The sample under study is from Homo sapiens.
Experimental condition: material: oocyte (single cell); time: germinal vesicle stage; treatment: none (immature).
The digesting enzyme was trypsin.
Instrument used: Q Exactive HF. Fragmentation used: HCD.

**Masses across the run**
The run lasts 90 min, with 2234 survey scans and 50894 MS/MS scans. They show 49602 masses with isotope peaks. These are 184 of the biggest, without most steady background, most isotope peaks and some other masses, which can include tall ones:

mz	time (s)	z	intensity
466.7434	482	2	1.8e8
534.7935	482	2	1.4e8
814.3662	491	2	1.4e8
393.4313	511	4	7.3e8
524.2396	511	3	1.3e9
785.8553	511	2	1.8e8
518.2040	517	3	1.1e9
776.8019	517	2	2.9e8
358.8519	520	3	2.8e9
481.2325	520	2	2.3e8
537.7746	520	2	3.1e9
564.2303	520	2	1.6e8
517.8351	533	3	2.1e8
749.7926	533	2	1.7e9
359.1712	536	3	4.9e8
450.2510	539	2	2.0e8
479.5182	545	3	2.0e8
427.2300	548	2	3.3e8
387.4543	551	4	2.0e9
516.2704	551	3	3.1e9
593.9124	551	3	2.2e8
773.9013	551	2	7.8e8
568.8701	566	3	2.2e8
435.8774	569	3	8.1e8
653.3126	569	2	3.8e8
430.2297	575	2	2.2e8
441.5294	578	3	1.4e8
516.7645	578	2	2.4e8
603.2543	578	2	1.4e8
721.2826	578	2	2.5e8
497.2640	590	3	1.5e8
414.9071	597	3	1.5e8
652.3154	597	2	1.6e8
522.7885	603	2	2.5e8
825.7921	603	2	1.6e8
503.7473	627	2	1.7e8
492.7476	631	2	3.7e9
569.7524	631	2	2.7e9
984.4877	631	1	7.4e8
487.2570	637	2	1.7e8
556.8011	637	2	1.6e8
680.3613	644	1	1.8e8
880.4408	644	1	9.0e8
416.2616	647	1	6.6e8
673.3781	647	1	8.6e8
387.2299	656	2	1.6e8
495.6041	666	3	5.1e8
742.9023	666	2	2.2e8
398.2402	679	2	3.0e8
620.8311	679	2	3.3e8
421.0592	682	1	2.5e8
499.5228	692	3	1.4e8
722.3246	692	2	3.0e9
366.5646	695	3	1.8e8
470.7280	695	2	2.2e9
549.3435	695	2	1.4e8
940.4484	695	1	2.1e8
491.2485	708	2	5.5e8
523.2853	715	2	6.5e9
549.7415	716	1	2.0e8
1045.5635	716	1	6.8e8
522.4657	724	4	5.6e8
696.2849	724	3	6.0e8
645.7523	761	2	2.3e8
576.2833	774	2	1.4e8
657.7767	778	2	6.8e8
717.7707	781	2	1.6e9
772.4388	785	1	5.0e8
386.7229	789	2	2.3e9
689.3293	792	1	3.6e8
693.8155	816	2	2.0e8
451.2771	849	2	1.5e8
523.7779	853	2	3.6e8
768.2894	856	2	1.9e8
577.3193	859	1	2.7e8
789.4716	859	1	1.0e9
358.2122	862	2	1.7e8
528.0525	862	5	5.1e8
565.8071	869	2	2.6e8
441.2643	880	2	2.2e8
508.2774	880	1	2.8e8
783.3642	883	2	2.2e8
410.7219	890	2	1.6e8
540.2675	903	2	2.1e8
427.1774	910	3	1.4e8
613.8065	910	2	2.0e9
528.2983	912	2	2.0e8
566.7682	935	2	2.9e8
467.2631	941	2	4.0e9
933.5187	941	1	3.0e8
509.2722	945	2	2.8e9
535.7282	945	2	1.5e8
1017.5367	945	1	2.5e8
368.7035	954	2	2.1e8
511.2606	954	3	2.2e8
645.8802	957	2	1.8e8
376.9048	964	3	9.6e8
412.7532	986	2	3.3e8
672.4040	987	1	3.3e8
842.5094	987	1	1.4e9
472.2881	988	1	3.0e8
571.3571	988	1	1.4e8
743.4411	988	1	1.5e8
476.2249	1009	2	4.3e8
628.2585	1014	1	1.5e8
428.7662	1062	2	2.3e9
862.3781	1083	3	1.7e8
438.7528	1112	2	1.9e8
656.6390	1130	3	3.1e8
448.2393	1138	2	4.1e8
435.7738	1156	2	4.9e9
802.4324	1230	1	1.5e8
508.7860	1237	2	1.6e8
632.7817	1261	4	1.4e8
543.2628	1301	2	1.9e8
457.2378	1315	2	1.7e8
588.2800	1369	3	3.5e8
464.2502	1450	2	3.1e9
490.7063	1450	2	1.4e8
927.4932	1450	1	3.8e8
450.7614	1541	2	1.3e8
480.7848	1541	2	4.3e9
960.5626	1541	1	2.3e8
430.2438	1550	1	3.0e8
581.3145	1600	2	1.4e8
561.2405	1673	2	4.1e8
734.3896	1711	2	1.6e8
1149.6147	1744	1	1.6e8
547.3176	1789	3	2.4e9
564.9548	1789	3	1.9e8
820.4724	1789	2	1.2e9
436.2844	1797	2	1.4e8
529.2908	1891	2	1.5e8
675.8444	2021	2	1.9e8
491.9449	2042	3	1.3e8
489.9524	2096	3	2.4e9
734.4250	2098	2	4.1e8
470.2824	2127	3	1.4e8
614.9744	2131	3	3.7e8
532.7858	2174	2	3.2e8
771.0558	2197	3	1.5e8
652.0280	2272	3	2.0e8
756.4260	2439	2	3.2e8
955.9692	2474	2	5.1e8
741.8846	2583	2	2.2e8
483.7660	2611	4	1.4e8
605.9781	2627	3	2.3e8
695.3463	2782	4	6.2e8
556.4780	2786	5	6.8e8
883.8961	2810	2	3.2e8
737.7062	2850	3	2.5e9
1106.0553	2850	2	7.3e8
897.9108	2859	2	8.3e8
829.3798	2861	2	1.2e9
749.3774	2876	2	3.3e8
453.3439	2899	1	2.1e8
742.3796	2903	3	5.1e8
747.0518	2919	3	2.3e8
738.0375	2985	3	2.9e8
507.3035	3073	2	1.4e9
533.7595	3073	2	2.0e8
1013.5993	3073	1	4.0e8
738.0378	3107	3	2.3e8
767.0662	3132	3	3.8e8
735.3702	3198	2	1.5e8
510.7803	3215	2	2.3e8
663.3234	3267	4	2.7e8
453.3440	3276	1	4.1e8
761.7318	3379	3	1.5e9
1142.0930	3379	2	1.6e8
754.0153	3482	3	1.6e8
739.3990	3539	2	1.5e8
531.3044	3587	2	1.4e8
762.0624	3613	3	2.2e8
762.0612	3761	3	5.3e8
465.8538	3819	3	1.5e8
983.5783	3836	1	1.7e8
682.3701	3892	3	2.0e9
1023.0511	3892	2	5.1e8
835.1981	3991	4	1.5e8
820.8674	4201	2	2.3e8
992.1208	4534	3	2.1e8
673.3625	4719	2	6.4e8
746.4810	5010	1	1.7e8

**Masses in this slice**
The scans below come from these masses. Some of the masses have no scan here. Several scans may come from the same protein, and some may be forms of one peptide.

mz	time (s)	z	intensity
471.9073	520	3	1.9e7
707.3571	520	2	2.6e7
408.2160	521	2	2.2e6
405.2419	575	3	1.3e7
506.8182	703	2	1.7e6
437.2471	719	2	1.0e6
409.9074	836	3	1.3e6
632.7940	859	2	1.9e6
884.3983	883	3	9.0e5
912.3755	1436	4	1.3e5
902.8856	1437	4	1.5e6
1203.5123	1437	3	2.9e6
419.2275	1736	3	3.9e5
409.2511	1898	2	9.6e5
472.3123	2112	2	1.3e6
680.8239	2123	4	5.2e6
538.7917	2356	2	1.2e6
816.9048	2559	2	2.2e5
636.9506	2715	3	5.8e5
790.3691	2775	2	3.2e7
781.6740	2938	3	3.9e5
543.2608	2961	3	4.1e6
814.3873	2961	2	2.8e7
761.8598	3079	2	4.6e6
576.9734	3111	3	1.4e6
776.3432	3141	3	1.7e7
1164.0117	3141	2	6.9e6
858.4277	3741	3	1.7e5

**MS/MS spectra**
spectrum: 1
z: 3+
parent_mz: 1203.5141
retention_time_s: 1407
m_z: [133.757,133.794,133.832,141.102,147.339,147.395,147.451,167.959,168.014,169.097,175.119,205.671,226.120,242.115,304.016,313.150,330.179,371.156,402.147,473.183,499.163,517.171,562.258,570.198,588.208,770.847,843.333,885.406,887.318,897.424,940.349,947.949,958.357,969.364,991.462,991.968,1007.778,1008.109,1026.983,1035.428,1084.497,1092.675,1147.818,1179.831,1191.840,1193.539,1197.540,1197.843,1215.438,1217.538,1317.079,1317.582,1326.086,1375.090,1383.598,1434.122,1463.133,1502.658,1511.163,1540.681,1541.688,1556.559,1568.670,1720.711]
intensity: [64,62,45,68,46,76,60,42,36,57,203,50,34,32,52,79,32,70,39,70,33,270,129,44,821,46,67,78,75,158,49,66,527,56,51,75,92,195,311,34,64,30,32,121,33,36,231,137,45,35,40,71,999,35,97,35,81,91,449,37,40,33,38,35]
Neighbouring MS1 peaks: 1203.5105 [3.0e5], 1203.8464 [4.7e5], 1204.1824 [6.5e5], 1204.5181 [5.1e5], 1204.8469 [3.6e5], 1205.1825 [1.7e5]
Peptide call: APGSC(cam)DPGTDPC(cam)PEDASTPRPPEASSSPPEGSQDR
Reliability: 95%
From: Transducin-like enhancer protein 6 (TLE6, Q9H808)
Fragment assignments: y25^2+ = 1326.086, b6 = 588.208, b10 = 958.357, y29^2+ = 1511.163, y20^2+ = 1026.983, int. PGSC(cam)D = 517.171, y23^2+ = 1197.540, y1 = 175.119, y17^2+ = 897.424, precursor-17^3+ = 1197.843, y5 = 562.258, y34^3+ = 1179.831, y26^2+ = 1383.598, y29-17^2+ = 1502.658, b4 = 313.150, y8 = 885.406, y19^2+ M+1 = 991.968, y25-17^2+ = 1317.582, b5 = 473.183, int. DPGT = 371.156, a2 = 141.102, b9 = 843.333, y18^2+ = 947.949, y21^2+ = 1084.497, b2 = 169.097, y19^2+ = 991.462, b10-18 = 940.349, y15^2+ = 770.847, b12 = 1215.438, b6-18 = 570.198, y15 M+1 = 1541.688, y25-18^2+ = 1317.079, int. PGSC(cam) = 402.147, y30^2+ = 1568.670, y15 = 1540.681, y12 = 1217.538, y27^2+ = 1434.122, y33^2+ = 1720.711, y26-17^2+ = 1375.090, b3 = 226.120, b15 = 1556.559, int. PGS = 242.115

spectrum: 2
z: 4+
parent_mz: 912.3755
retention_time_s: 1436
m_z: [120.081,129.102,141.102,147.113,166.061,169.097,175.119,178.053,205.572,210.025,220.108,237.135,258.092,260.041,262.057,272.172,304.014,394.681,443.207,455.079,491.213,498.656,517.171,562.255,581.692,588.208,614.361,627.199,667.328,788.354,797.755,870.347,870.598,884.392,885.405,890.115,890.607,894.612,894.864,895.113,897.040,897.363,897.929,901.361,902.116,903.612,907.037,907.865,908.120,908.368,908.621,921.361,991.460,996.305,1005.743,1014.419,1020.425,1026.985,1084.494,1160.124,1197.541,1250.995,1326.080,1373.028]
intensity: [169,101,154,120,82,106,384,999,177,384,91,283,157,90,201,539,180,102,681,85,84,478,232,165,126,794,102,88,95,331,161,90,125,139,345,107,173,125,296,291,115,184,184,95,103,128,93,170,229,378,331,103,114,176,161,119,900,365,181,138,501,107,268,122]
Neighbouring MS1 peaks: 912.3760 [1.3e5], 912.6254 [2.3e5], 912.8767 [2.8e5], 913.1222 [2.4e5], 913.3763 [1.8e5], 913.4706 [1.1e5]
Peptide call: APGSC(cam)DPGTDPC(cam)PEDASTPRPPEASSSPPEGSQDR, carrying a potassium ion in place of a proton (+37.956 Da) at an undetermined site
Reliability: 40%
Next best: other (60%)
From: Transducin-like enhancer protein 6 (TLE6, Q9H808), if the peptide is right
Fragment assignments: y29^3+ = 1020.425, b6 = 588.208, y8^2+ = 443.207, y23^2+ = 1197.541, y1 = 175.119, precursor-17^4+ M+1 = 908.368, y20^2+ = 1026.985, y8 = 885.405, precursor-17^4+ M+2 = 908.621, y7 = 788.354, y34^4+ M+1 = 894.864, y34^4+ M+2 = 895.113, y25^2+ = 1326.080, int. PGSC(cam)D = 517.171, precursor-17^4+ = 908.120, y21^2+ = 1084.494, b10 = 996.305, precursor-18^4+ = 907.865, y5 = 562.255, int. PC(cam) = 258.092, a2 = 141.102, y25^3+ = 884.392, y33^3+ = 1160.124, y34^4+ = 894.612, y33^4+ M+1 = 870.598, b27-17^2+ = 1373.028, y19^2+ = 991.460, b24^2+ = 1250.995, b2 = 169.097, y7^2+ = 394.681, y33^4+ = 870.347

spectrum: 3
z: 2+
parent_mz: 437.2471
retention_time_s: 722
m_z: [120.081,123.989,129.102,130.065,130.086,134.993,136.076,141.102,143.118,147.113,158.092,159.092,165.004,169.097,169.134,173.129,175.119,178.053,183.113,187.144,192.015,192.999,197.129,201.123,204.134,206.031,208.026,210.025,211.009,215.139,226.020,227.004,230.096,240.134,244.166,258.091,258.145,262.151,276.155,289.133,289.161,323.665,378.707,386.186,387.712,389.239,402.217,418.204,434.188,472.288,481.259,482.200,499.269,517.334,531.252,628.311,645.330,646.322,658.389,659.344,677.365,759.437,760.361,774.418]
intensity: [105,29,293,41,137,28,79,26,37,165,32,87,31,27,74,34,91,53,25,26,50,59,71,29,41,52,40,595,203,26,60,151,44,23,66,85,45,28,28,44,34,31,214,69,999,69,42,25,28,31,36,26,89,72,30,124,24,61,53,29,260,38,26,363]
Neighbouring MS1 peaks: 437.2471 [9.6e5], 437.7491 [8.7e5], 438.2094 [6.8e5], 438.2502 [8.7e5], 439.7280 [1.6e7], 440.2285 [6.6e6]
Peptide call: VPC(cam)KLEK
Reliability: 99%
From: Transducin-like enhancer protein 6 (TLE6, Q9H808)
Fragment assignments: y6^2+ = 387.712, y6 = 774.418, y1-18 = 129.102, y5 = 677.365, y6-18^2+ = 378.707, y1 = 147.113, y1-17 = 130.086, int. PC(cam)KLE = 628.311, int. PC(cam)KL = 499.269, int. PC(cam) = 258.091, a2 = 169.134, y4 = 517.334, b2 = 197.129, int. PC(cam)K = 386.186, y3 = 389.239, y2-18 = 258.145, int. C(cam)K = 289.133, int. PC(cam)-28 = 230.096, int. C(cam)KL = 402.217, y2 = 276.155

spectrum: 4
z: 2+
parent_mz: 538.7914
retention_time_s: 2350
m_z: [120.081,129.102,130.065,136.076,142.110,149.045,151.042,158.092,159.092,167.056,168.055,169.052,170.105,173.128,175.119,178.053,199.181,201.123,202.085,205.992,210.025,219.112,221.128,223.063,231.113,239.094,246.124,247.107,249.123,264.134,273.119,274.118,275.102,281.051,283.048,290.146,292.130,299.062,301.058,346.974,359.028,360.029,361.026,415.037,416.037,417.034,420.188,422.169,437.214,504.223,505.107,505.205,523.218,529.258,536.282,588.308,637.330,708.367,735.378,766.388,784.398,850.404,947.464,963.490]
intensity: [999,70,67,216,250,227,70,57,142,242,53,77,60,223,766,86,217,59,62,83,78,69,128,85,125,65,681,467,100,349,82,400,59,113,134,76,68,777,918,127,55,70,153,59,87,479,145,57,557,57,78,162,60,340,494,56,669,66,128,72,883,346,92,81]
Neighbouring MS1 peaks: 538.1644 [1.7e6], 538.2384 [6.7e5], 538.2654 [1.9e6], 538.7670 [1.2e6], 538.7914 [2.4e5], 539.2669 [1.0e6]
Peptide call: LLDFEQVGR
Reliability: 99%
From: Piwi-like protein 3 (PIWIL3, Q7Z3Z3)
Fragment assignments: immonium F = 120.081, y1 = 175.119, y7 = 850.404, a2 = 199.181, y6 = 735.378, y8 = 963.490, y1-17 = 158.092, y5 = 588.308

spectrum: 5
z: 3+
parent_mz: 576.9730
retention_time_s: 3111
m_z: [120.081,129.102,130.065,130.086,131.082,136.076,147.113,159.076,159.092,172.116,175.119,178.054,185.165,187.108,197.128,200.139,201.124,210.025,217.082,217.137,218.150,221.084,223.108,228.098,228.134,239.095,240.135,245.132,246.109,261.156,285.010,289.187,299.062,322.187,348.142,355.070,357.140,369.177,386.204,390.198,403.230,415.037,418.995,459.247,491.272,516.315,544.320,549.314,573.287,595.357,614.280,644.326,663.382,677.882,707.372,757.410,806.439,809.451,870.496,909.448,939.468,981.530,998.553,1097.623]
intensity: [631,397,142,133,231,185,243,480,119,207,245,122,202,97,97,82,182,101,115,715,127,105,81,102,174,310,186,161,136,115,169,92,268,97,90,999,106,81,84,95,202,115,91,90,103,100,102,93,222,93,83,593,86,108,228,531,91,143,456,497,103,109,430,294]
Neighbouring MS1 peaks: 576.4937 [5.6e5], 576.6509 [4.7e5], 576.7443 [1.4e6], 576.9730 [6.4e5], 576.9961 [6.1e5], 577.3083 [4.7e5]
Peptide call: TGSEGTVVQLLANHFR
Reliability: 99%
From: Piwi-like protein 3 (PIWIL3, Q7Z3Z3)
Fragment assignments: immonium F = 120.081, y5 = 644.326, y6 = 757.410, b2 = 159.076, y7 = 870.496, y8 = 998.553, y9 = 1097.623, y1 = 175.119, a2 = 131.082, y4 = 573.287, b3 = 246.109, y8-17 = 981.530, y12^2+ = 677.882, b4-18 = 357.140, y8-17^2+ = 491.272, b3-18 = 228.098, y2 = 322.187, y9^2+ = 549.314, y3 = 459.247, b7-18 = 614.280

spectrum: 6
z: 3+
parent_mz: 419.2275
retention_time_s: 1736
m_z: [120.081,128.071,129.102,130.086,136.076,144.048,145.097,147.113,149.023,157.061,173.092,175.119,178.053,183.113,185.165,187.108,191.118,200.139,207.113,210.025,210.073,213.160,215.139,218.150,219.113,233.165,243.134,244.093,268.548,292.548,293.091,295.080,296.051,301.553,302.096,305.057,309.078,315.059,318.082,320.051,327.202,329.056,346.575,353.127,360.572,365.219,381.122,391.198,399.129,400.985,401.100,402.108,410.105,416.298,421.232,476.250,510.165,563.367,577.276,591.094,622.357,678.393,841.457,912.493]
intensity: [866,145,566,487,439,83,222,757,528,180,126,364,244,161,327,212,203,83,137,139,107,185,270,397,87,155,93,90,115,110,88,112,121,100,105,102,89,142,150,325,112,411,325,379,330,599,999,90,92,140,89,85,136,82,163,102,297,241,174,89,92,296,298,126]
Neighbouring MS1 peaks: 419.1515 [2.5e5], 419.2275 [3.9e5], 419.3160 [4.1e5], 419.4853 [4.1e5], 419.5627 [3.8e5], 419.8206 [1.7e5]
Peptide call: IETAYDFIKR
Reliability: 99%
From: Piwi-like protein 3 (PIWIL3, Q7Z3Z3)
Fragment assignments: immonium F = 120.081, immonium Y = 136.076, y1 = 175.119, y6 = 841.457, y5 = 678.393, a2 = 215.139, y4 = 563.367, y6^2+ = 421.232, y7 = 912.493, b2 = 243.134, y3-17^2+ = 200.139, y3 = 416.298

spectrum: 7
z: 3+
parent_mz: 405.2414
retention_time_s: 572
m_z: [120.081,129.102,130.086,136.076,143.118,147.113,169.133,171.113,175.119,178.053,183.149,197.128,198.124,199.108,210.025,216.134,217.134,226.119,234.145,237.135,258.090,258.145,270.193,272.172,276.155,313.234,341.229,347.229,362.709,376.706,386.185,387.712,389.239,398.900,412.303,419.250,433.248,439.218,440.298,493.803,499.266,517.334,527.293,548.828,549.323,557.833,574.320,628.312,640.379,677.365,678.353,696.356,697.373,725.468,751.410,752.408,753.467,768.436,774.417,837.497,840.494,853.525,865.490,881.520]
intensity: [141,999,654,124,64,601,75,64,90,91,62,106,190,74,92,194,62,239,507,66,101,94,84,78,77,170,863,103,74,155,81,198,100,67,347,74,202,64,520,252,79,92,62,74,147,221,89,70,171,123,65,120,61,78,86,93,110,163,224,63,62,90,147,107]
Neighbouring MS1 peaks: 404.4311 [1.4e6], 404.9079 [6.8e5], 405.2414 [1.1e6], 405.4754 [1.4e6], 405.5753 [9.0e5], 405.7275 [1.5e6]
Against scan 3, the neutral mass is about 340.22 Da heavier. Recurring here: that scan's y1, y2, y3, y4, y5, y6 and y6^2+.
Peptide call: RLAVPC(cam)KLEK
Reliability: 99%
From: Transducin-like enhancer protein 6 (TLE6, Q9H808)
Fragment assignments: y1-18 = 129.102, b3 = 341.229, y1-17 = 130.086, y1 = 147.113, b4 = 440.298, a4 = 412.303, y6 = 774.417, y6^2+ = 387.712, a3 = 313.234, y5 = 677.365, y3 = 389.239, y2-18 = 258.145, y4 = 517.334, b2 = 270.193, int. PC(cam)K = 386.185, int. PC(cam)KL = 499.266, y2 = 276.155, int. PC(cam)KLE = 628.312

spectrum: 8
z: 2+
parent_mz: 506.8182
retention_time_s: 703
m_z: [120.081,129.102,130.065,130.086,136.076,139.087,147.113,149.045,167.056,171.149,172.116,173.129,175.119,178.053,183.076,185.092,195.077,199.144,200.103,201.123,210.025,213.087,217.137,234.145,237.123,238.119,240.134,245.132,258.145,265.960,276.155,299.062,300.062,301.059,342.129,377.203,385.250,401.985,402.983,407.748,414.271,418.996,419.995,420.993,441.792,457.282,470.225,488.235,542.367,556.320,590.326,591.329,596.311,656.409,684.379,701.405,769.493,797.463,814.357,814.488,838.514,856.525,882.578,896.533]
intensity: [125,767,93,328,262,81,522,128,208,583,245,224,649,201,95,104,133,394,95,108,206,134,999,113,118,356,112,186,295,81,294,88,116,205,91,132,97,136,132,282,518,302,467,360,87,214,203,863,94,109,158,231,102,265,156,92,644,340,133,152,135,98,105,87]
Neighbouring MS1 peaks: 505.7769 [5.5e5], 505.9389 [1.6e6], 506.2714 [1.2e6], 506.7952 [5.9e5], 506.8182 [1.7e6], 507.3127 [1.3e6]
Peptide call: VVLQELRR
Reliability: 98%
From: Ubiquitin-conjugating enzyme E2 variant 2 (UBE2V2, Q15819) (or a close relative)
Fragment assignments: y1 = 175.119, a2 = 171.149, b2 = 199.144, y6-17 = 797.463, y6^2+ = 407.748, y7^2+ = 457.282, y5-17 = 684.379, y6 = 814.488, b7 = 838.514, y4-17 = 556.320, y5 = 701.405, y7-17 = 896.533

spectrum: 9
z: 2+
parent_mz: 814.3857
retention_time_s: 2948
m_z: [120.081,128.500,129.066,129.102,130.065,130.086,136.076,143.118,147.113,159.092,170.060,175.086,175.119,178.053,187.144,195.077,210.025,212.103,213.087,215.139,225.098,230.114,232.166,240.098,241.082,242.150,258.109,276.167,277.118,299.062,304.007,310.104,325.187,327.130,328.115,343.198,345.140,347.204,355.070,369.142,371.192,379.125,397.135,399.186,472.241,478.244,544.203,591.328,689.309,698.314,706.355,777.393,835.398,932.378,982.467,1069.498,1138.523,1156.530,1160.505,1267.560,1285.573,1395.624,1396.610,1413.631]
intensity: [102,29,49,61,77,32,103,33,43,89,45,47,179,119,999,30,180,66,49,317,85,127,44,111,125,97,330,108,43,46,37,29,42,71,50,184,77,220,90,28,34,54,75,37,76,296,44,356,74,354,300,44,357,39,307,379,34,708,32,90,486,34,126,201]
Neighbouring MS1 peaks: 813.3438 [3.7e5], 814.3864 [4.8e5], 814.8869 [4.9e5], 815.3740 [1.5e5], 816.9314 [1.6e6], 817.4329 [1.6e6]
Peptide call: TLQESSFEDIMATR
Reliability: 99%
From: Transducin-like enhancer protein 6 (TLE6, Q9H808)
Fragment assignments: a2 = 187.144, y10 = 1156.530, y11 = 1285.573, y9 = 1069.498, y7 = 835.398, y5 = 591.328, y12-18^2+ = 698.314, int. QE = 258.109, b2 = 215.139, y8 = 982.467, y6 = 706.355, y4 = 478.244, y3 = 347.204, y12 = 1413.631, b3 = 343.198, y1 = 175.119, int. QE-28 = 230.114, y12-17 = 1396.610, int. QE-18 = 240.098, y2 = 276.167, immonium F = 120.081, int. LQ = 242.150, y11-18 = 1267.560, int. QES = 345.140, b4 = 472.241, int. QES-18 = 327.130, int. FE = 277.118, b3-18 = 325.187, int. LQE = 371.192, y12-18 = 1395.624, y10-18 = 1138.523

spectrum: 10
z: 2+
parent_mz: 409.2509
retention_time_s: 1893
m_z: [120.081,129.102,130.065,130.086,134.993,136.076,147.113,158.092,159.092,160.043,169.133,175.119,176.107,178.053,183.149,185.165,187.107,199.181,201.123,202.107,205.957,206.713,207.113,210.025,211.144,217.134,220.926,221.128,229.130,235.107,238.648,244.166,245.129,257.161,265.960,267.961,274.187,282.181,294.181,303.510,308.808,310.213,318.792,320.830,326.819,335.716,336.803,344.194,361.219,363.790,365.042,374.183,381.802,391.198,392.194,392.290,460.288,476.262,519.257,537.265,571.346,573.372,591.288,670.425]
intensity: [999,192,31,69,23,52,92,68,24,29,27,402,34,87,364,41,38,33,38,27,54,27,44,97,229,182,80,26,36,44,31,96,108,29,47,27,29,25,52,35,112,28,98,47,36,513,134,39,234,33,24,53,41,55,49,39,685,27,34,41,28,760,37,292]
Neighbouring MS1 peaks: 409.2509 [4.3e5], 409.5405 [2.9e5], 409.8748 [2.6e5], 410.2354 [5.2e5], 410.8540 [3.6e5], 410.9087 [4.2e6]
Peptide call: FPLVSVR
Reliability: 99%
From: FAD synthase (FLAD1, Q8NFF5)
Fragment assignments: immonium F = 120.081, y5 = 573.372, y4 = 460.288, y6^2+ = 335.716, y1 = 175.119, int. PL-28 = 183.149, y6 = 670.425, y3 = 361.219, int. PL = 211.144, a2 = 217.134, b2 = 245.129, y1-17 = 158.092, y3-17 = 344.194, int. VS = 187.107, y2-17 = 257.161, y2 = 274.187, int. PLV = 310.213

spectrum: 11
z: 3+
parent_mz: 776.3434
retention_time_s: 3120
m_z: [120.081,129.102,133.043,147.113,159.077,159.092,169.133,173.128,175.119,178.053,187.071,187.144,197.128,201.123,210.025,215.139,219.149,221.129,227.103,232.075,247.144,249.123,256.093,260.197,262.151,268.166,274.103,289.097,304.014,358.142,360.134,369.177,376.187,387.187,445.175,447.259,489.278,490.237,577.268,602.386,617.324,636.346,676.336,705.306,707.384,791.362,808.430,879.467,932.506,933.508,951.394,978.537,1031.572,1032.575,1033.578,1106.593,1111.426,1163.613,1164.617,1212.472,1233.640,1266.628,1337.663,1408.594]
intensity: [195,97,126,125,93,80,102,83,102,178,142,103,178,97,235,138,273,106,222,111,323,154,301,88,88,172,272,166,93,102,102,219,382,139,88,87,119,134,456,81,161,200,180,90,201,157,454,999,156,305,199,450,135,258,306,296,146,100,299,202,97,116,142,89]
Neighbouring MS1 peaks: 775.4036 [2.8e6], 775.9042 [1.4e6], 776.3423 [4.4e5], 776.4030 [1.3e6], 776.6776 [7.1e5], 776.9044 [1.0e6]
Peptide call: VFEVPEMSPVTC(cam)C(cam)DVSSNNR
Reliability: 99%
From: Transducin-like enhancer protein 6 (TLE6, Q9H808)
Fragment assignments: y5 = 577.268, b3 = 376.187, b2 = 247.144, a2 = 219.149, y10 = 1212.472, y8 = 951.394, immonium F = 120.081, y6 = 676.336, y7 = 791.362, y9 = 1111.426, y4 = 490.237, immonium C(cam) = 133.043, y1 = 175.119, int. PEM = 358.142, y12 = 1408.594, int. PEMS = 445.175
Probable co-eluting peptide: LTAC(cam)QVATAFNLSR/2 at m/z 776.40, with b2 = 215.139, y2 = 262.151, y4 = 489.278, y5 = 636.346, y6 = 707.384, y7 = 808.430, y8 = 879.467, y9 = 978.537, y10 = 1106.593, y11 = 1266.628, y12 = 1337.663

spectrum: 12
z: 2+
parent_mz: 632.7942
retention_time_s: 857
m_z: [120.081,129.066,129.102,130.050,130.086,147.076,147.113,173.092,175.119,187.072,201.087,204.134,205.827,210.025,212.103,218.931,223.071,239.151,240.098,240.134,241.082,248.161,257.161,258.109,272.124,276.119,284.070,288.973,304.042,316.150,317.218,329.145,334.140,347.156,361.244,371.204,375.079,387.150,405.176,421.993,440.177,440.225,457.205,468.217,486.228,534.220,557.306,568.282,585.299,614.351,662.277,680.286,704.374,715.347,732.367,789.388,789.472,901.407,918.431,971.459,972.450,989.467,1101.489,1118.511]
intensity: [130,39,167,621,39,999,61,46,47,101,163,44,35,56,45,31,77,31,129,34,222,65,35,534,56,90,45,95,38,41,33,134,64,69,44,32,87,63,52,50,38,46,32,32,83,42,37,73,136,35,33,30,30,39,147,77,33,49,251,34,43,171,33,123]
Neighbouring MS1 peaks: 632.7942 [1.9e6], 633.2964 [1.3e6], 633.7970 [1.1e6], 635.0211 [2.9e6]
Peptide call: KQNDVFGEAEQ
Reliability: 99%
From: Rab GDP dissociation inhibitor alpha (GDI1, P31150)
Fragment assignments: y1 = 147.076, y1-17 = 130.050, y2-18 = 258.109, b8 = 918.431, b9 = 989.467, int. EA = 201.087, b6 = 732.367, b5 = 585.299, y3-18 = 329.145, immonium F = 120.081, b10 = 1118.511, int. GE = 187.072, y2 = 276.119, b4 = 486.228, b7 = 789.388, y3 = 347.156, int. FGE = 334.140, int. GEAE = 387.150, int. FGEA = 405.176, b8-17 = 901.407, int. EA-28 = 173.092, b9-17 = 972.450, b6-17 = 715.347, y1-18 = 129.066, a5 = 557.306, b2 = 257.161, b9-18 = 971.459, b2-17 = 240.134, b10-17 = 1101.489, y6-18 = 662.277, b3 = 371.204, int. QNDV = 457.205, b4-18 = 468.217, b2-18 = 239.151, a6 = 704.374, y6 = 680.286

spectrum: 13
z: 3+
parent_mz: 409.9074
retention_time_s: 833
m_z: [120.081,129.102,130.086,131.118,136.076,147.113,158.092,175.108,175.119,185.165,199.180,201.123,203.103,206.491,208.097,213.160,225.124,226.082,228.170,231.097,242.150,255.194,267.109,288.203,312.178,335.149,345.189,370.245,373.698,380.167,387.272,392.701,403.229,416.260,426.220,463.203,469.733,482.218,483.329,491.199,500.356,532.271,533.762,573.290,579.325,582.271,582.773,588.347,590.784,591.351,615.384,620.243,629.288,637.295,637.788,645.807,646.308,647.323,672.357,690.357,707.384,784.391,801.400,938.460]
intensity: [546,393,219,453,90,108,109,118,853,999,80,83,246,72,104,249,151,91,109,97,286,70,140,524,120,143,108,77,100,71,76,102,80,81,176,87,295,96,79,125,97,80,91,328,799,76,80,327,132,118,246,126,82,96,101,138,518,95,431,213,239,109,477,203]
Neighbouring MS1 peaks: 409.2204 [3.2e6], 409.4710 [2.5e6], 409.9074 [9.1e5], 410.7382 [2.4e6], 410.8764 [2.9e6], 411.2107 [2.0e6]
Peptide call: LKQLVNEDLR
Reliability: 99%
From: ATPase family AAA domain-containing protein 3C (ATAD3C, Q5T2N8)
Fragment assignments: y1 = 175.119, y2 = 288.203, y1-17 = 158.092, y5-17 = 629.288, y3 = 403.229, y4 = 532.271, b4 = 483.329, b3 = 370.245

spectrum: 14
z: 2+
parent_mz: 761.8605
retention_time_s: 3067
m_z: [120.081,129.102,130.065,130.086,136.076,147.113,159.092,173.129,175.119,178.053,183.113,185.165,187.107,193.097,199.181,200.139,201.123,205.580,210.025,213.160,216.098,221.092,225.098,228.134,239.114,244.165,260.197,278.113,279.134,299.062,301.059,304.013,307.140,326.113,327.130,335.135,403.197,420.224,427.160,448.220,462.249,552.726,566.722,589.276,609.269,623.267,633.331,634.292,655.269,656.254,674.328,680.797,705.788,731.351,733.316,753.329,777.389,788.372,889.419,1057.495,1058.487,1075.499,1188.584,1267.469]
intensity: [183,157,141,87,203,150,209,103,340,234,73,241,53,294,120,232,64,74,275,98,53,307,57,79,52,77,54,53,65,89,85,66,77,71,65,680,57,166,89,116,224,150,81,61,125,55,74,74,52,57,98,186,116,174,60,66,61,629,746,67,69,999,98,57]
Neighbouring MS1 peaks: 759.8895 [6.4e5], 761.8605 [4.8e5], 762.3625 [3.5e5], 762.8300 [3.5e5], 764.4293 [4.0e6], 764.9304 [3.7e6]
Peptide call: GYNIWTGGPDACLR
Reliability: 99%
From: Transducin-like enhancer protein 6 (TLE6, Q9H808)
Fragment assignments: y10 = 1075.499, y9 = 889.419, b3 = 335.135, y8 = 788.372, y1 = 175.119, b2 = 221.092, a2 = 193.097, int. NI-28 = 200.139, y4 = 462.249, immonium W = 159.092, immonium Y = 136.076, y7 = 731.351, a4 = 420.224, b4 = 448.220, y6 = 674.328, y11 = 1188.584, int. NI = 228.134, a3 = 307.140, b5 = 634.292, y10-18 = 1057.495, int. GGPD = 327.130, int. YN = 278.113, int. TGG = 216.098

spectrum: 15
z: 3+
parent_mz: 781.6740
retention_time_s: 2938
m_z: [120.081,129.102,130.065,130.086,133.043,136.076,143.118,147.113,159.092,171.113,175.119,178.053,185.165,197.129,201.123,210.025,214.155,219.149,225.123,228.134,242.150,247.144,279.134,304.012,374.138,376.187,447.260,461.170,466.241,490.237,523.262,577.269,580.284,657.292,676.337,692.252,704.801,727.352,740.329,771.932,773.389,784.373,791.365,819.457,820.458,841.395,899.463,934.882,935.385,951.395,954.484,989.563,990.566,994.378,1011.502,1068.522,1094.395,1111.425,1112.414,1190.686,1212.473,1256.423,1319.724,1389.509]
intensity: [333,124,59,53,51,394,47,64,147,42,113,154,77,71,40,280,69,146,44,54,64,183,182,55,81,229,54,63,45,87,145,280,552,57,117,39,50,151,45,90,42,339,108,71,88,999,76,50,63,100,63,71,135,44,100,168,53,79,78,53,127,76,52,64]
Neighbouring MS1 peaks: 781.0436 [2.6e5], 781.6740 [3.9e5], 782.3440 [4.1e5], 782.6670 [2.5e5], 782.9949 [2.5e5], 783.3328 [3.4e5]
Against scan 11, the neutral mass is about 15.99 Da heavier. The peaks in common include that scan's y1, y4, y5, y6, y7, y8, y9 and y10.
Peptide call: VFEVPEM(ox)SPVTC(cam)C(cam)DVSSNNR
Reliability: 98%
From: Transducin-like enhancer protein 6 (TLE6, Q9H808)
Fragment assignments: immonium F = 120.081, y5 = 577.269, b3 = 376.187, b2 = 247.144, a2 = 219.149, y10 = 1212.473, y6 = 676.337, y1 = 175.119, y7 = 791.365, y8 = 951.395, y4 = 490.237, int. PEM(ox) = 374.138, y9 = 1111.425, int. PEM(ox)S = 461.170, y16^2+ M+1 = 935.385, int. PEM(ox)SPV = 657.292, y9-17 = 1094.395, immonium C(cam) = 133.043, y12^2+ = 704.801, y16^2+ = 934.882

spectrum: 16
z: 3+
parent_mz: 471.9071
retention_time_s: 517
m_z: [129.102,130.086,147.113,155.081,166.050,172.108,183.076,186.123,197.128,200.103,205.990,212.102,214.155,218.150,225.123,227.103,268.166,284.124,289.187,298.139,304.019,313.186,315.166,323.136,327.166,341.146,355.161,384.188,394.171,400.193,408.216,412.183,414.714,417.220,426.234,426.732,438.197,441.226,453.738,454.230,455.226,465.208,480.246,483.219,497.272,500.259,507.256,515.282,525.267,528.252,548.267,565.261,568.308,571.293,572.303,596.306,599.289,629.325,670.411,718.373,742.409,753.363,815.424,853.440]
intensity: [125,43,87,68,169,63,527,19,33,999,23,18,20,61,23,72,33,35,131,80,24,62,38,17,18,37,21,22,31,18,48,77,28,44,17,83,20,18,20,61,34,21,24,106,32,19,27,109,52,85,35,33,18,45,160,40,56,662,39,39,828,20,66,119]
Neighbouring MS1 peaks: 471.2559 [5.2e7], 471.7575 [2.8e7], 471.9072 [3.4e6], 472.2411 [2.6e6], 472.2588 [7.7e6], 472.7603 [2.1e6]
Peptide call: DRQQAPGLGQESK
Reliability: 90%
From: Transducin-like enhancer protein 6 (TLE6, Q9H808)
Fragment assignments: y1-18 = 129.102, y1 = 147.113, b4 = 528.252, y8 = 815.424, b5 = 599.289, y8^2+ = 408.216, a5 = 571.293, y1-17 = 130.086, y7 = 718.373, y5 = 548.267, b7 = 753.363, a4 = 500.259, b3 = 400.193

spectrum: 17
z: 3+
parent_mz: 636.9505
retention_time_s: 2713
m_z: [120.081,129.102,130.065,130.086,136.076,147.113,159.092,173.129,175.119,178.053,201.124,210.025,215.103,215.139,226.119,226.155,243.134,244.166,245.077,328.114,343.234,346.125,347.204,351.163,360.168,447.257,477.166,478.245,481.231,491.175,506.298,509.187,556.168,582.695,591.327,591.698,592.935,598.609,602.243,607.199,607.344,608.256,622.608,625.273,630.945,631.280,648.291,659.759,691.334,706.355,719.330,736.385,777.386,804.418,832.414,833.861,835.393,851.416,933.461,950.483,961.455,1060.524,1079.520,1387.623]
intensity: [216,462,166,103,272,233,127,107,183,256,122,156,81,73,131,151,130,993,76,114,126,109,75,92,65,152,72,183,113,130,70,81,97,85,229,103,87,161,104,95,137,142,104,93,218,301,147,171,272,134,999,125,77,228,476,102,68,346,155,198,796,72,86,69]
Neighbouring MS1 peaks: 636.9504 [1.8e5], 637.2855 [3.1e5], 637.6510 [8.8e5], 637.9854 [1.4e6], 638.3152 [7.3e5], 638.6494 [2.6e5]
Peptide call: DKTLQESSFEDIMATR + a calcium ion in place of two protons (+37.947 Da) (site open)
Reliability: 40%
Next best: other (60%)
From: Transducin-like enhancer protein 6 (TLE6, Q9H808), if the peptide is right
Fragment assignments: precursor-17^3+ = 631.280, y5 = 591.327, precursor-18^3+ = 630.945, immonium F = 120.081, y1 = 175.119, y4 = 478.245, b11^2+ = 659.759, y15^3+ = 598.609, y6 = 706.355, b2-18 = 226.119, b10^2+ = 602.243, y3 = 347.204, y7 = 835.393

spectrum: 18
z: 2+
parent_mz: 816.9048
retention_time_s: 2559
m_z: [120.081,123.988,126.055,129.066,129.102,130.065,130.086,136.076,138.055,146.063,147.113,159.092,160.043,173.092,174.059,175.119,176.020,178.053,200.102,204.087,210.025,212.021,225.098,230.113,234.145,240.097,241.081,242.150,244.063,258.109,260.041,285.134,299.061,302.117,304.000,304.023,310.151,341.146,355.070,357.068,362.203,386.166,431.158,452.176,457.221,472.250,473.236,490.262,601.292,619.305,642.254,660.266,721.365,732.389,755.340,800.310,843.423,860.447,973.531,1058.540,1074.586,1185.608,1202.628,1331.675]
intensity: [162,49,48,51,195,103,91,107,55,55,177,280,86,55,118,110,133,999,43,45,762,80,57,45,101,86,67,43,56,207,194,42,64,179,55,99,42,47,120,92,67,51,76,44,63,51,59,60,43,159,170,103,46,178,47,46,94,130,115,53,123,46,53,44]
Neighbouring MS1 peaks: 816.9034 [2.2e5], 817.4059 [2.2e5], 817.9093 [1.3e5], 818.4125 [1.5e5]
Peptide call: (ac)-MQEQTLQLEQQSK
Reliability: 90%
From: ATPase family AAA domain-containing protein 3C (ATAD3C, Q5T2N8) (or a close relative)
Fragment assignments: y1-18 = 129.102, b2 = 302.117, y6 = 732.389, y1 = 147.113, b5-18 = 642.254, y5 = 619.305, y7 = 860.447, y9 = 1074.586, b1 = 174.059, y8 = 973.531, b5 = 660.266, y2 = 234.145, y7-17 = 843.423, y1-17 = 130.086, b3 = 431.158, y3 = 362.203, y4 = 490.262, y4-17 = 473.236, a1 = 146.063, y10 = 1202.628, y4-18 = 472.250, int. QEQ = 386.166, b6-18 = 755.340, y12-18^2+ = 721.365, y10-17 = 1185.608, y11 = 1331.675, y5-18 = 601.292

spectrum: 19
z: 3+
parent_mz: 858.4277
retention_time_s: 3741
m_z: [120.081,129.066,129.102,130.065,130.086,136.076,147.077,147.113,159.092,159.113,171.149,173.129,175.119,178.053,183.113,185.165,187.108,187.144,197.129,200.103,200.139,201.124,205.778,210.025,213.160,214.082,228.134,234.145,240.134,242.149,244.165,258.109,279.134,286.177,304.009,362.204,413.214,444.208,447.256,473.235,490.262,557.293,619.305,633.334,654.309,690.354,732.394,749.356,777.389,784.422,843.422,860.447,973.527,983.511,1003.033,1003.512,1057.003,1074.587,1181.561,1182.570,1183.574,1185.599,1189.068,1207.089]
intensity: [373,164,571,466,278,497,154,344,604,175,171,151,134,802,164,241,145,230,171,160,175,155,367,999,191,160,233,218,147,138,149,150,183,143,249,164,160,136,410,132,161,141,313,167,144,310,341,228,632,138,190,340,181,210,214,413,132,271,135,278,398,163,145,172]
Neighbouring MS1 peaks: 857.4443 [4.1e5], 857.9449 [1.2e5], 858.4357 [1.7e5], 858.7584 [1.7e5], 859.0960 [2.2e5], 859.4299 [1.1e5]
Against scan 18, the neutral mass is about 940.47 Da heavier. Recurring here: that scan's y2, y3, y4, y5, y6, y7, y8 and y9.
Peptide call: (ac)-SKDALNLAQMQEQTLQLEQQSK
Reliability: 90%
From: ATPase family AAA domain-containing protein 3C (ATAD3C, Q5T2N8)
Fragment assignments: y1-18 = 129.102, y1 = 147.113, y6 = 732.394, y7 = 860.447, y5 = 619.305, y1-17 = 130.086, y9 = 1074.587, y2 = 234.145, b9 = 983.511, y7-17 = 843.422, y8 = 973.527, y3 = 362.204, y4 = 490.262, b2-18 = 240.134, b6-17 = 654.309, b5 = 557.293, b7 = 784.422, b4 = 444.208, y4-17 = 473.235

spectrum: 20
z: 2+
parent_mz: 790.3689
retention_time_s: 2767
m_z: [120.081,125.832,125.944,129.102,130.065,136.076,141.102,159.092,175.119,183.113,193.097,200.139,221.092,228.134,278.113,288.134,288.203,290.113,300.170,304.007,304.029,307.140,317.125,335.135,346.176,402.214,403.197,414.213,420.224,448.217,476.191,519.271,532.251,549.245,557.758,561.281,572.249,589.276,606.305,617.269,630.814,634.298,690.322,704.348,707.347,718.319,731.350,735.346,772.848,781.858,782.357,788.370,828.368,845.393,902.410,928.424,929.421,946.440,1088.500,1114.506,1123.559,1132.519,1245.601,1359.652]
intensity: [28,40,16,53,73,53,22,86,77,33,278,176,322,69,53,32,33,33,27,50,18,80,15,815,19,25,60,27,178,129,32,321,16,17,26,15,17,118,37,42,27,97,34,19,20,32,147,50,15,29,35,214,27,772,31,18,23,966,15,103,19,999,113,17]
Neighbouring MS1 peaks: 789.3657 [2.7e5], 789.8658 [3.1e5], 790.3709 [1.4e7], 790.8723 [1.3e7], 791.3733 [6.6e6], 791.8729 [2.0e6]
Relative to scan 14, the neutral mass is about 57.02 Da heavier. Shared peaks include that scan's b2, b3, b4, b5 and y1. Moved by the same mass: that scan's y4 to 519.271, y6 to 731.350, y7 to 788.370, y8 to 845.393, y11 to 1245.601.
Peptide call: GYNIWTGGPDAC(cam)LR
Reliability: 99%
From: Transducin-like enhancer protein 6 (TLE6, Q9H808)
Fragment assignments: b9 = 946.440, b3 = 335.135, y8 = 845.393, b2 = 221.092, y4 = 519.271, a2 = 193.097, y7 = 788.370, a4 = 420.224, int. NI-28 = 200.139, y6 = 731.350, b4 = 448.217, y11 = 1245.601, b5 = 634.298, immonium W = 159.092, a3 = 307.140, y1 = 175.119, int. NI = 228.134, immonium Y = 136.076, int. YN = 278.113, b6 = 735.346, b5-17 = 617.269, a5 = 606.305, precursor-17^2+ M+1 = 782.357, y2 = 288.203, int. WT = 288.134, b6-17 = 718.319, precursor-17^2+ = 781.858, y8-17 = 828.368, int. NIW = 414.213, int. IW = 300.170, y10-18^2+ = 557.758, b9-17 = 929.421, a6 = 707.347, b9-18 = 928.424, y12 = 1359.652, b3-18 = 317.125

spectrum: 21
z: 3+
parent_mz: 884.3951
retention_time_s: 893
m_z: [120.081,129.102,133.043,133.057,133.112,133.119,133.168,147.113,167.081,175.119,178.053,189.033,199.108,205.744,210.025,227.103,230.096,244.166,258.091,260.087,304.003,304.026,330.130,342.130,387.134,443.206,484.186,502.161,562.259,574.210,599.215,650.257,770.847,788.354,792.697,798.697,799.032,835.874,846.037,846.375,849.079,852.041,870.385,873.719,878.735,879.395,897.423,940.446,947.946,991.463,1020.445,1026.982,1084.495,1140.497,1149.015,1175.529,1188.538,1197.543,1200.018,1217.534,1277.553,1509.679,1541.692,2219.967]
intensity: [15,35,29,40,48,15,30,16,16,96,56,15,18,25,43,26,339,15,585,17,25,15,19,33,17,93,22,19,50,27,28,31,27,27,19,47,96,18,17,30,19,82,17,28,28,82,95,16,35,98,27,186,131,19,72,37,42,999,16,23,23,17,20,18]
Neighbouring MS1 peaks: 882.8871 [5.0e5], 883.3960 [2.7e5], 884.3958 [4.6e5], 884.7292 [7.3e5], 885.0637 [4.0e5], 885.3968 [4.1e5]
Relative to scan 1, this peptide measures about 957.36 Da lighter. Recurring here: scan 1's y12, y15^2+, y17^2+, y18^2+, y19^2+, y20^2+, y21^2+ and y23^2+. Moved by the same mass: that scan's b15 to 599.215 (b5 here).
Peptide call: PC(cam)PEDASTPRPPEASSSPPEGSQDR
Reliability: 99%
From: Transducin-like enhancer protein 6 (TLE6, Q9H808)
Fragment assignments: y23^2+ = 1197.543, b2 = 258.091, a2 = 230.096, y20^2+ = 1026.982, y21^2+ = 1084.495, y19^2+ = 991.463, y23^3+ M+1 = 799.032, y1 = 175.119, y17^2+ = 897.423, y8^2+ = 443.206, y24^3+ = 852.041, y22^2+ = 1149.015, y5 = 562.259, y23^3+ = 798.697, y23-18^2+ = 1188.538, y18^2+ = 947.946, int. PED = 342.130, immonium C(cam) = 133.043, b5 = 599.215, y7 = 788.354, y15^2+ = 770.847, int. PE = 227.103, y24^2+ = 1277.553, y12 = 1217.534, b4 = 484.186, y22-17^2+ = 1140.497, int. C(cam)PED = 502.161, int. TP = 199.108, int. C(cam)PE = 387.134

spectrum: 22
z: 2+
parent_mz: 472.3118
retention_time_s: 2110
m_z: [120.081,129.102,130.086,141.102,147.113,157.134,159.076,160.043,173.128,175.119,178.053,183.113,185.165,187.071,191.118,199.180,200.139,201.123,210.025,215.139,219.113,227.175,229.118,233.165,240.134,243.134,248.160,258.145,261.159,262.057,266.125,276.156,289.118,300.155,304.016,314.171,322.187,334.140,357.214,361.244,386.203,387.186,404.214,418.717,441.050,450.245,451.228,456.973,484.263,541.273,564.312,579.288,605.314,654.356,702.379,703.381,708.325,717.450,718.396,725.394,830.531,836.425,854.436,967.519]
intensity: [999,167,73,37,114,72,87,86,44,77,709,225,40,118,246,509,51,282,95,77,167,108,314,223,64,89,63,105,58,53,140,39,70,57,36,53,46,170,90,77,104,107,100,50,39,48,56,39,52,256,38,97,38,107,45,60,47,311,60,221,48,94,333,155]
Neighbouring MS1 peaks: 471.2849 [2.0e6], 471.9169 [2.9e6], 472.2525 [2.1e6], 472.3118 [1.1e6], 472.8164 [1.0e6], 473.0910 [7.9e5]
Peptide call: LIGSIVLTK
Reliability: 99%
From: Piwi-like protein 3 (PIWIL3, Q7Z3Z3)
Fragment assignments: a2 = 199.180, y7 = 717.450, y1-18 = 129.102, y1 = 147.113, b2 = 227.175, y3 = 361.244, y1-17 = 130.086, y2 = 248.160, y8 = 830.531
Probable co-eluting peptide: LDAFIEALHQEK/3 at m/z 471.92, with b2 = 229.118, y2 = 276.156, b3 = 300.155, y3 = 404.214, y4 = 541.273, y5 = 654.356, y6 = 725.394, y7 = 854.436, y8 = 967.519

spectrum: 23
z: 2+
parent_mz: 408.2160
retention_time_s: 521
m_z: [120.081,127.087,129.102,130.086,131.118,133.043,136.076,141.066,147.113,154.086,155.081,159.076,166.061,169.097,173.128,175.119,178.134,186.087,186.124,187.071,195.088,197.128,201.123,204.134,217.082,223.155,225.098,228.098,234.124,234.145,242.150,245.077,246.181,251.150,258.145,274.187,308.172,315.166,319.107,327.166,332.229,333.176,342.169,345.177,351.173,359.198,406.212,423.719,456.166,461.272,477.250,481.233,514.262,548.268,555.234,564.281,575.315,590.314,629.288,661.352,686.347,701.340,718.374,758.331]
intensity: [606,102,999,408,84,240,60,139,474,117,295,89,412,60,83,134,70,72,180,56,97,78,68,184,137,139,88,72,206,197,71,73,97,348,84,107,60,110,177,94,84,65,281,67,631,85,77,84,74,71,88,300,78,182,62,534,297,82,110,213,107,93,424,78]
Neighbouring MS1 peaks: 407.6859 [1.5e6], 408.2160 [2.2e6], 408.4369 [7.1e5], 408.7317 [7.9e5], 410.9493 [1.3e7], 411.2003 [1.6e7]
Relative to scan 16, this peptide measures about 598.28 Da lighter. Shared peaks include that scan's y1, y5 and y7. Shifted by that mass: scan 16's b7 to 155.081 (b2 here).
Peptide call: PGLGQESK
Reliability: 99%
From: Transducin-like enhancer protein 6 (TLE6, Q9H808)
Fragment assignments: y1-18 = 129.102, y7-17^2+ = 351.173, b6-18 = 564.281, y1 = 147.113, y7 = 718.374, y1-17 = 130.086, b2 = 155.081, y6 = 661.352, y2 = 234.145, y5 = 548.268, a2 = 127.087, y7-17 = 701.340, y3-18 = 345.177

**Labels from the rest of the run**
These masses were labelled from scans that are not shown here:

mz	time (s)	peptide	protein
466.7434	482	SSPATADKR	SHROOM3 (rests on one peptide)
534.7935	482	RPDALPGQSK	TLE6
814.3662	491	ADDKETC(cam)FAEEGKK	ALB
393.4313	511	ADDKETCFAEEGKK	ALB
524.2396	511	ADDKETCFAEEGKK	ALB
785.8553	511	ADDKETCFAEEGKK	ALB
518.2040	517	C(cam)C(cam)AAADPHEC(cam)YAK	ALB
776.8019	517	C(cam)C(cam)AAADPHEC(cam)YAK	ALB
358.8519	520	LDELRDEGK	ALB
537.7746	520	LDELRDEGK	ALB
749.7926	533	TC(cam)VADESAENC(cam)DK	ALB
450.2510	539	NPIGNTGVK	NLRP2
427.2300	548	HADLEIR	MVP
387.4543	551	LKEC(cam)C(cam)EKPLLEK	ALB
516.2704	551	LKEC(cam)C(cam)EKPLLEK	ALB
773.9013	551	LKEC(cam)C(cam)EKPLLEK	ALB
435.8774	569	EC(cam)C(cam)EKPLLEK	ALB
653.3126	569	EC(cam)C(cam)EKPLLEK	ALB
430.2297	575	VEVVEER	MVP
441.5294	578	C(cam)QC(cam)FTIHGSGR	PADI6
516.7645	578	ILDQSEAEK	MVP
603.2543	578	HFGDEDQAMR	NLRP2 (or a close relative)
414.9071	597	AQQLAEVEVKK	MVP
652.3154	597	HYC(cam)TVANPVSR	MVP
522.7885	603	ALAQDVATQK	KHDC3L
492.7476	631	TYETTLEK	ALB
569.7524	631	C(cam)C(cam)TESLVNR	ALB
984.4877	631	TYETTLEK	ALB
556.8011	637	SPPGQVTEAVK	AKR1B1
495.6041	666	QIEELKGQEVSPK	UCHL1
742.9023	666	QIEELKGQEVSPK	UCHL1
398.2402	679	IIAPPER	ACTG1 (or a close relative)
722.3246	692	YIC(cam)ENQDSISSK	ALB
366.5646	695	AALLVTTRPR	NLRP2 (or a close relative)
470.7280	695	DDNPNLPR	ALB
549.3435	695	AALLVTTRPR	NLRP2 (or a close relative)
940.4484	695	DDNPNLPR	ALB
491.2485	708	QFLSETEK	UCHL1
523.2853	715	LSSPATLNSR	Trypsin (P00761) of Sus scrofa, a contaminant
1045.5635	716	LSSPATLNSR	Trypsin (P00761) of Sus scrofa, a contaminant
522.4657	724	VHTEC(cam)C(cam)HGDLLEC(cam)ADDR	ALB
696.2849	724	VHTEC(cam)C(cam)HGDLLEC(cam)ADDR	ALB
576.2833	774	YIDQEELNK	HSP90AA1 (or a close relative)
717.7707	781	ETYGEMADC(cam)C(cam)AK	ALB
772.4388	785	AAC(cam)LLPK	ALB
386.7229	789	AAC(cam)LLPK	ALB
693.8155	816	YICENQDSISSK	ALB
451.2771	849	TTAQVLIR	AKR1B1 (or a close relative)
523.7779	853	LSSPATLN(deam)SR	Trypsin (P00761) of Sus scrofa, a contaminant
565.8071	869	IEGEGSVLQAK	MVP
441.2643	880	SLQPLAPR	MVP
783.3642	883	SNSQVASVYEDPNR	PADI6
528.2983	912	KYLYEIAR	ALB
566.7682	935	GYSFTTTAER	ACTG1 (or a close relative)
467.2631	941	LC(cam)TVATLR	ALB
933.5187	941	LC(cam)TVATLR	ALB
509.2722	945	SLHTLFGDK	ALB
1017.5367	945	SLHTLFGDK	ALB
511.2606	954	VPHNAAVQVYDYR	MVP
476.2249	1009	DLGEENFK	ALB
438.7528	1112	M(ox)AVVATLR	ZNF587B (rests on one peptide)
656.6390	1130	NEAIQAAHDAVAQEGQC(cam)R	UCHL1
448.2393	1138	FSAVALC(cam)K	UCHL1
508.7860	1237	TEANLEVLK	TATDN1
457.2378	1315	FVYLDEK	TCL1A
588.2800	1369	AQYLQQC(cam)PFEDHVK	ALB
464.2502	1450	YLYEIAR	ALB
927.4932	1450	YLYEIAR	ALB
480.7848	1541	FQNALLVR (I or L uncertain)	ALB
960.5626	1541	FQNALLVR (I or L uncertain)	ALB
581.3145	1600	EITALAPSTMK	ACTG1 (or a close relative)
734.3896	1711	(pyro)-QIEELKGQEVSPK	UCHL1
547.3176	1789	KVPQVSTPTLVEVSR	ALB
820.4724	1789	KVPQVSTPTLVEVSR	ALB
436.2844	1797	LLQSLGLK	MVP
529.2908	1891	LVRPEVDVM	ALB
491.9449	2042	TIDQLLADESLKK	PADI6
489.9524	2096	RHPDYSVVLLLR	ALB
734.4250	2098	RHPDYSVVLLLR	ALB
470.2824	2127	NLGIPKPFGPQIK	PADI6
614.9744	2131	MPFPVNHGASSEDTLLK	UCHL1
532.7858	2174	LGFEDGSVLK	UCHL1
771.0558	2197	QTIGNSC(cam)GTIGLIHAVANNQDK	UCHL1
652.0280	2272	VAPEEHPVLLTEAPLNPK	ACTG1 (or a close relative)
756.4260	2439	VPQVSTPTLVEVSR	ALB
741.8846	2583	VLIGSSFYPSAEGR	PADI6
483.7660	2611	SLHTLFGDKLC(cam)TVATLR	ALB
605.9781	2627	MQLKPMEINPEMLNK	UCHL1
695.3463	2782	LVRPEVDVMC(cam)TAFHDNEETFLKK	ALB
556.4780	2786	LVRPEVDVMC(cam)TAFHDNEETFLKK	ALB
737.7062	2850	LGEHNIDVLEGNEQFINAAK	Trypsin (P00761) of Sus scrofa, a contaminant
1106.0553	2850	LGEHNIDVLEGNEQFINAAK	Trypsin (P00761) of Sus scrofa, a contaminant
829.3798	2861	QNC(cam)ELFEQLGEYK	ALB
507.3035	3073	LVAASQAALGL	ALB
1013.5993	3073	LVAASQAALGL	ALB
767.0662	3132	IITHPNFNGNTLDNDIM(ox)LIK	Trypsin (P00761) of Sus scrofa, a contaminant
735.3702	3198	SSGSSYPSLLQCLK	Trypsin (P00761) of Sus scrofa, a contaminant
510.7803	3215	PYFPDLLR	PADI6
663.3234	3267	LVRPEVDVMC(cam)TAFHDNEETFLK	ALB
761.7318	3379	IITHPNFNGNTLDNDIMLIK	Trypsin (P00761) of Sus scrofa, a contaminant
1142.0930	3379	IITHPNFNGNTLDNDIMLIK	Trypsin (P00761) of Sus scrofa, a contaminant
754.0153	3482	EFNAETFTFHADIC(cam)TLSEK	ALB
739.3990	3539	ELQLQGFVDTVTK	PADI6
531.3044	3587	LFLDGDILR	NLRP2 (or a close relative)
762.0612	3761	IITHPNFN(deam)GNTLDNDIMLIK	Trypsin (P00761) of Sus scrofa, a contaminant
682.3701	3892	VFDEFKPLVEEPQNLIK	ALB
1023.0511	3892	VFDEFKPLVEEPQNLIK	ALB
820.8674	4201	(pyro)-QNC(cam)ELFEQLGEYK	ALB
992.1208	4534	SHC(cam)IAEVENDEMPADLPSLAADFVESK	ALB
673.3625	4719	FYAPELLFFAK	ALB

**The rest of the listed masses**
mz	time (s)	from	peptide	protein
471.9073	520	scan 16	DRQQAPGLGQESK	TLE6
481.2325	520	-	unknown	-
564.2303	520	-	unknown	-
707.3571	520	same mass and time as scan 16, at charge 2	DRQQAPGLGQESK	TLE6
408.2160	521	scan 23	PGLGQESK	TLE6
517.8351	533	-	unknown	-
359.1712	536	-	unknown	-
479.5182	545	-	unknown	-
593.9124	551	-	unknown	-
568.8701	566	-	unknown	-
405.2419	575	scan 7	RLAVPC(cam)KLEK	TLE6
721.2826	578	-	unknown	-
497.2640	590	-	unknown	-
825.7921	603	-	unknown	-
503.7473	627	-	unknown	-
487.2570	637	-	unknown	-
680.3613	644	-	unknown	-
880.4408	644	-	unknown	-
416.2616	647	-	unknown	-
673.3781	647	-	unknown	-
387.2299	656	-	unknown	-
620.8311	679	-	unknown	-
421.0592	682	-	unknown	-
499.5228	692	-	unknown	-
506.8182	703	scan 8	VVLQELRR	UBE2V2 (or a close relative)
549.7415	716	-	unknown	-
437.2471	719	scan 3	VPC(cam)KLEK	TLE6
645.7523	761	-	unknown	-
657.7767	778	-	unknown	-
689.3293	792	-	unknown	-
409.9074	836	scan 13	LKQLVNEDLR	ATAD3C
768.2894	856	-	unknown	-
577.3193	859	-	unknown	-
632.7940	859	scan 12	KQNDVFGEAEQ	GDI1
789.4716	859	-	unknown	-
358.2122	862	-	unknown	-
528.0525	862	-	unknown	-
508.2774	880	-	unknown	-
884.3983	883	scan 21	PC(cam)PEDASTPRPPEASSSPPEGSQDR	TLE6
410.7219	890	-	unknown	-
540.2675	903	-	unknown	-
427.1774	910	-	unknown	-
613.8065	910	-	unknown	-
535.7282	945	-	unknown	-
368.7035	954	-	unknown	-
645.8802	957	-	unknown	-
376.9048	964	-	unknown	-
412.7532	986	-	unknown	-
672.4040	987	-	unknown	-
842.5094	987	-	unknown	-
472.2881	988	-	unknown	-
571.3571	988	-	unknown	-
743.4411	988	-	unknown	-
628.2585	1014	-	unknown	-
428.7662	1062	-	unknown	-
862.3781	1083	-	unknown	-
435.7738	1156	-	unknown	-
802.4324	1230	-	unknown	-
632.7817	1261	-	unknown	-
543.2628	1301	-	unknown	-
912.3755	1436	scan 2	APGSC(cam)DPGTDPC(cam)PEDASTPRPPEASSSPPEGSQDR plus a potassium ion in place of a proton (+37.956 Da), site not determined (only a guess)	TLE6, if the peptide is right
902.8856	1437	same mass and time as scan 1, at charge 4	APGSC(cam)DPGTDPC(cam)PEDASTPRPPEASSSPPEGSQDR	TLE6
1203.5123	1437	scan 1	APGSC(cam)DPGTDPC(cam)PEDASTPRPPEASSSPPEGSQDR	TLE6
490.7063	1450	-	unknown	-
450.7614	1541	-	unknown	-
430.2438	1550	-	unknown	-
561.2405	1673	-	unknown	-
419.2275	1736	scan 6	IETAYDFIKR	PIWIL3
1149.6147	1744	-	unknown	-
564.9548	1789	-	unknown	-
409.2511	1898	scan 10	FPLVSVR	FLAD1
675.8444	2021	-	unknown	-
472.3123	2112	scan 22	LIGSIVLTK	PIWIL3
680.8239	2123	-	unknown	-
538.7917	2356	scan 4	LLDFEQVGR	PIWIL3
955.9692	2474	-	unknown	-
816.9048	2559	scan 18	(ac)-MQEQTLQLEQQSK	ATAD3C (or a close relative)
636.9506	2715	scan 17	DKTLQESSFEDIMATR plus a calcium ion in place of two protons (+37.947 Da), site not determined (only a guess)	TLE6, if the peptide is right
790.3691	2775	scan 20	GYNIWTGGPDAC(cam)LR	TLE6
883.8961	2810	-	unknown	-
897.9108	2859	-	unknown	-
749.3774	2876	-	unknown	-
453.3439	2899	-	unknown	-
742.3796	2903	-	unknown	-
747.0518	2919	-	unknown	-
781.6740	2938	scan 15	VFEVPEM(ox)SPVTC(cam)C(cam)DVSSNNR	TLE6
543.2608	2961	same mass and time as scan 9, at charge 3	TLQESSFEDIMATR	TLE6
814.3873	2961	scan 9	TLQESSFEDIMATR	TLE6
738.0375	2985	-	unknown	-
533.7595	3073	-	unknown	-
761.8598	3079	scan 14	GYNIWTGGPDACLR	TLE6
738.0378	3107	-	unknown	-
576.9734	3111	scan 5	TGSEGTVVQLLANHFR	PIWIL3
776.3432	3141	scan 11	VFEVPEMSPVTC(cam)C(cam)DVSSNNR	TLE6
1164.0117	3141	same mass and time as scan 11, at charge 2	VFEVPEMSPVTC(cam)C(cam)DVSSNNR	TLE6
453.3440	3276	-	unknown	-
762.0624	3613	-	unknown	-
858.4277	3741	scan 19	(ac)-SKDALNLAQMQEQTLQLEQQSK	ATAD3C
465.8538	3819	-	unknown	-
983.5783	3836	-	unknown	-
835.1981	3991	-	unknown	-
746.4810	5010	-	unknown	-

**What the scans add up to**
- Scans 1, 3, 7, 9, 11, 14, 15, 16, 20, 21 and 23: 9 peptides of Transducin-like enhancer protein 6 (TLE6, Q9H808). These scans cover residues 114-127, 179-226, 270-279, 431-444 and 536-555 of its 572 residues. Scans 2 and 17 may belong here too.
- Scans 4, 5, 6 and 22: 4 peptides of Piwi-like protein 3 (PIWIL3, Q7Z3Z3). These scans cover residues 118-133, 235-243, 291-300 and 318-326 of its 882 residues.
- Scans 13, 18 and 19: 3 peptides of ATPase family AAA domain-containing protein 3C (ATAD3C, Q5T2N8). These scans cover residues 2-33 of its 411 residues. 1 of the peptides could also come from a close relative.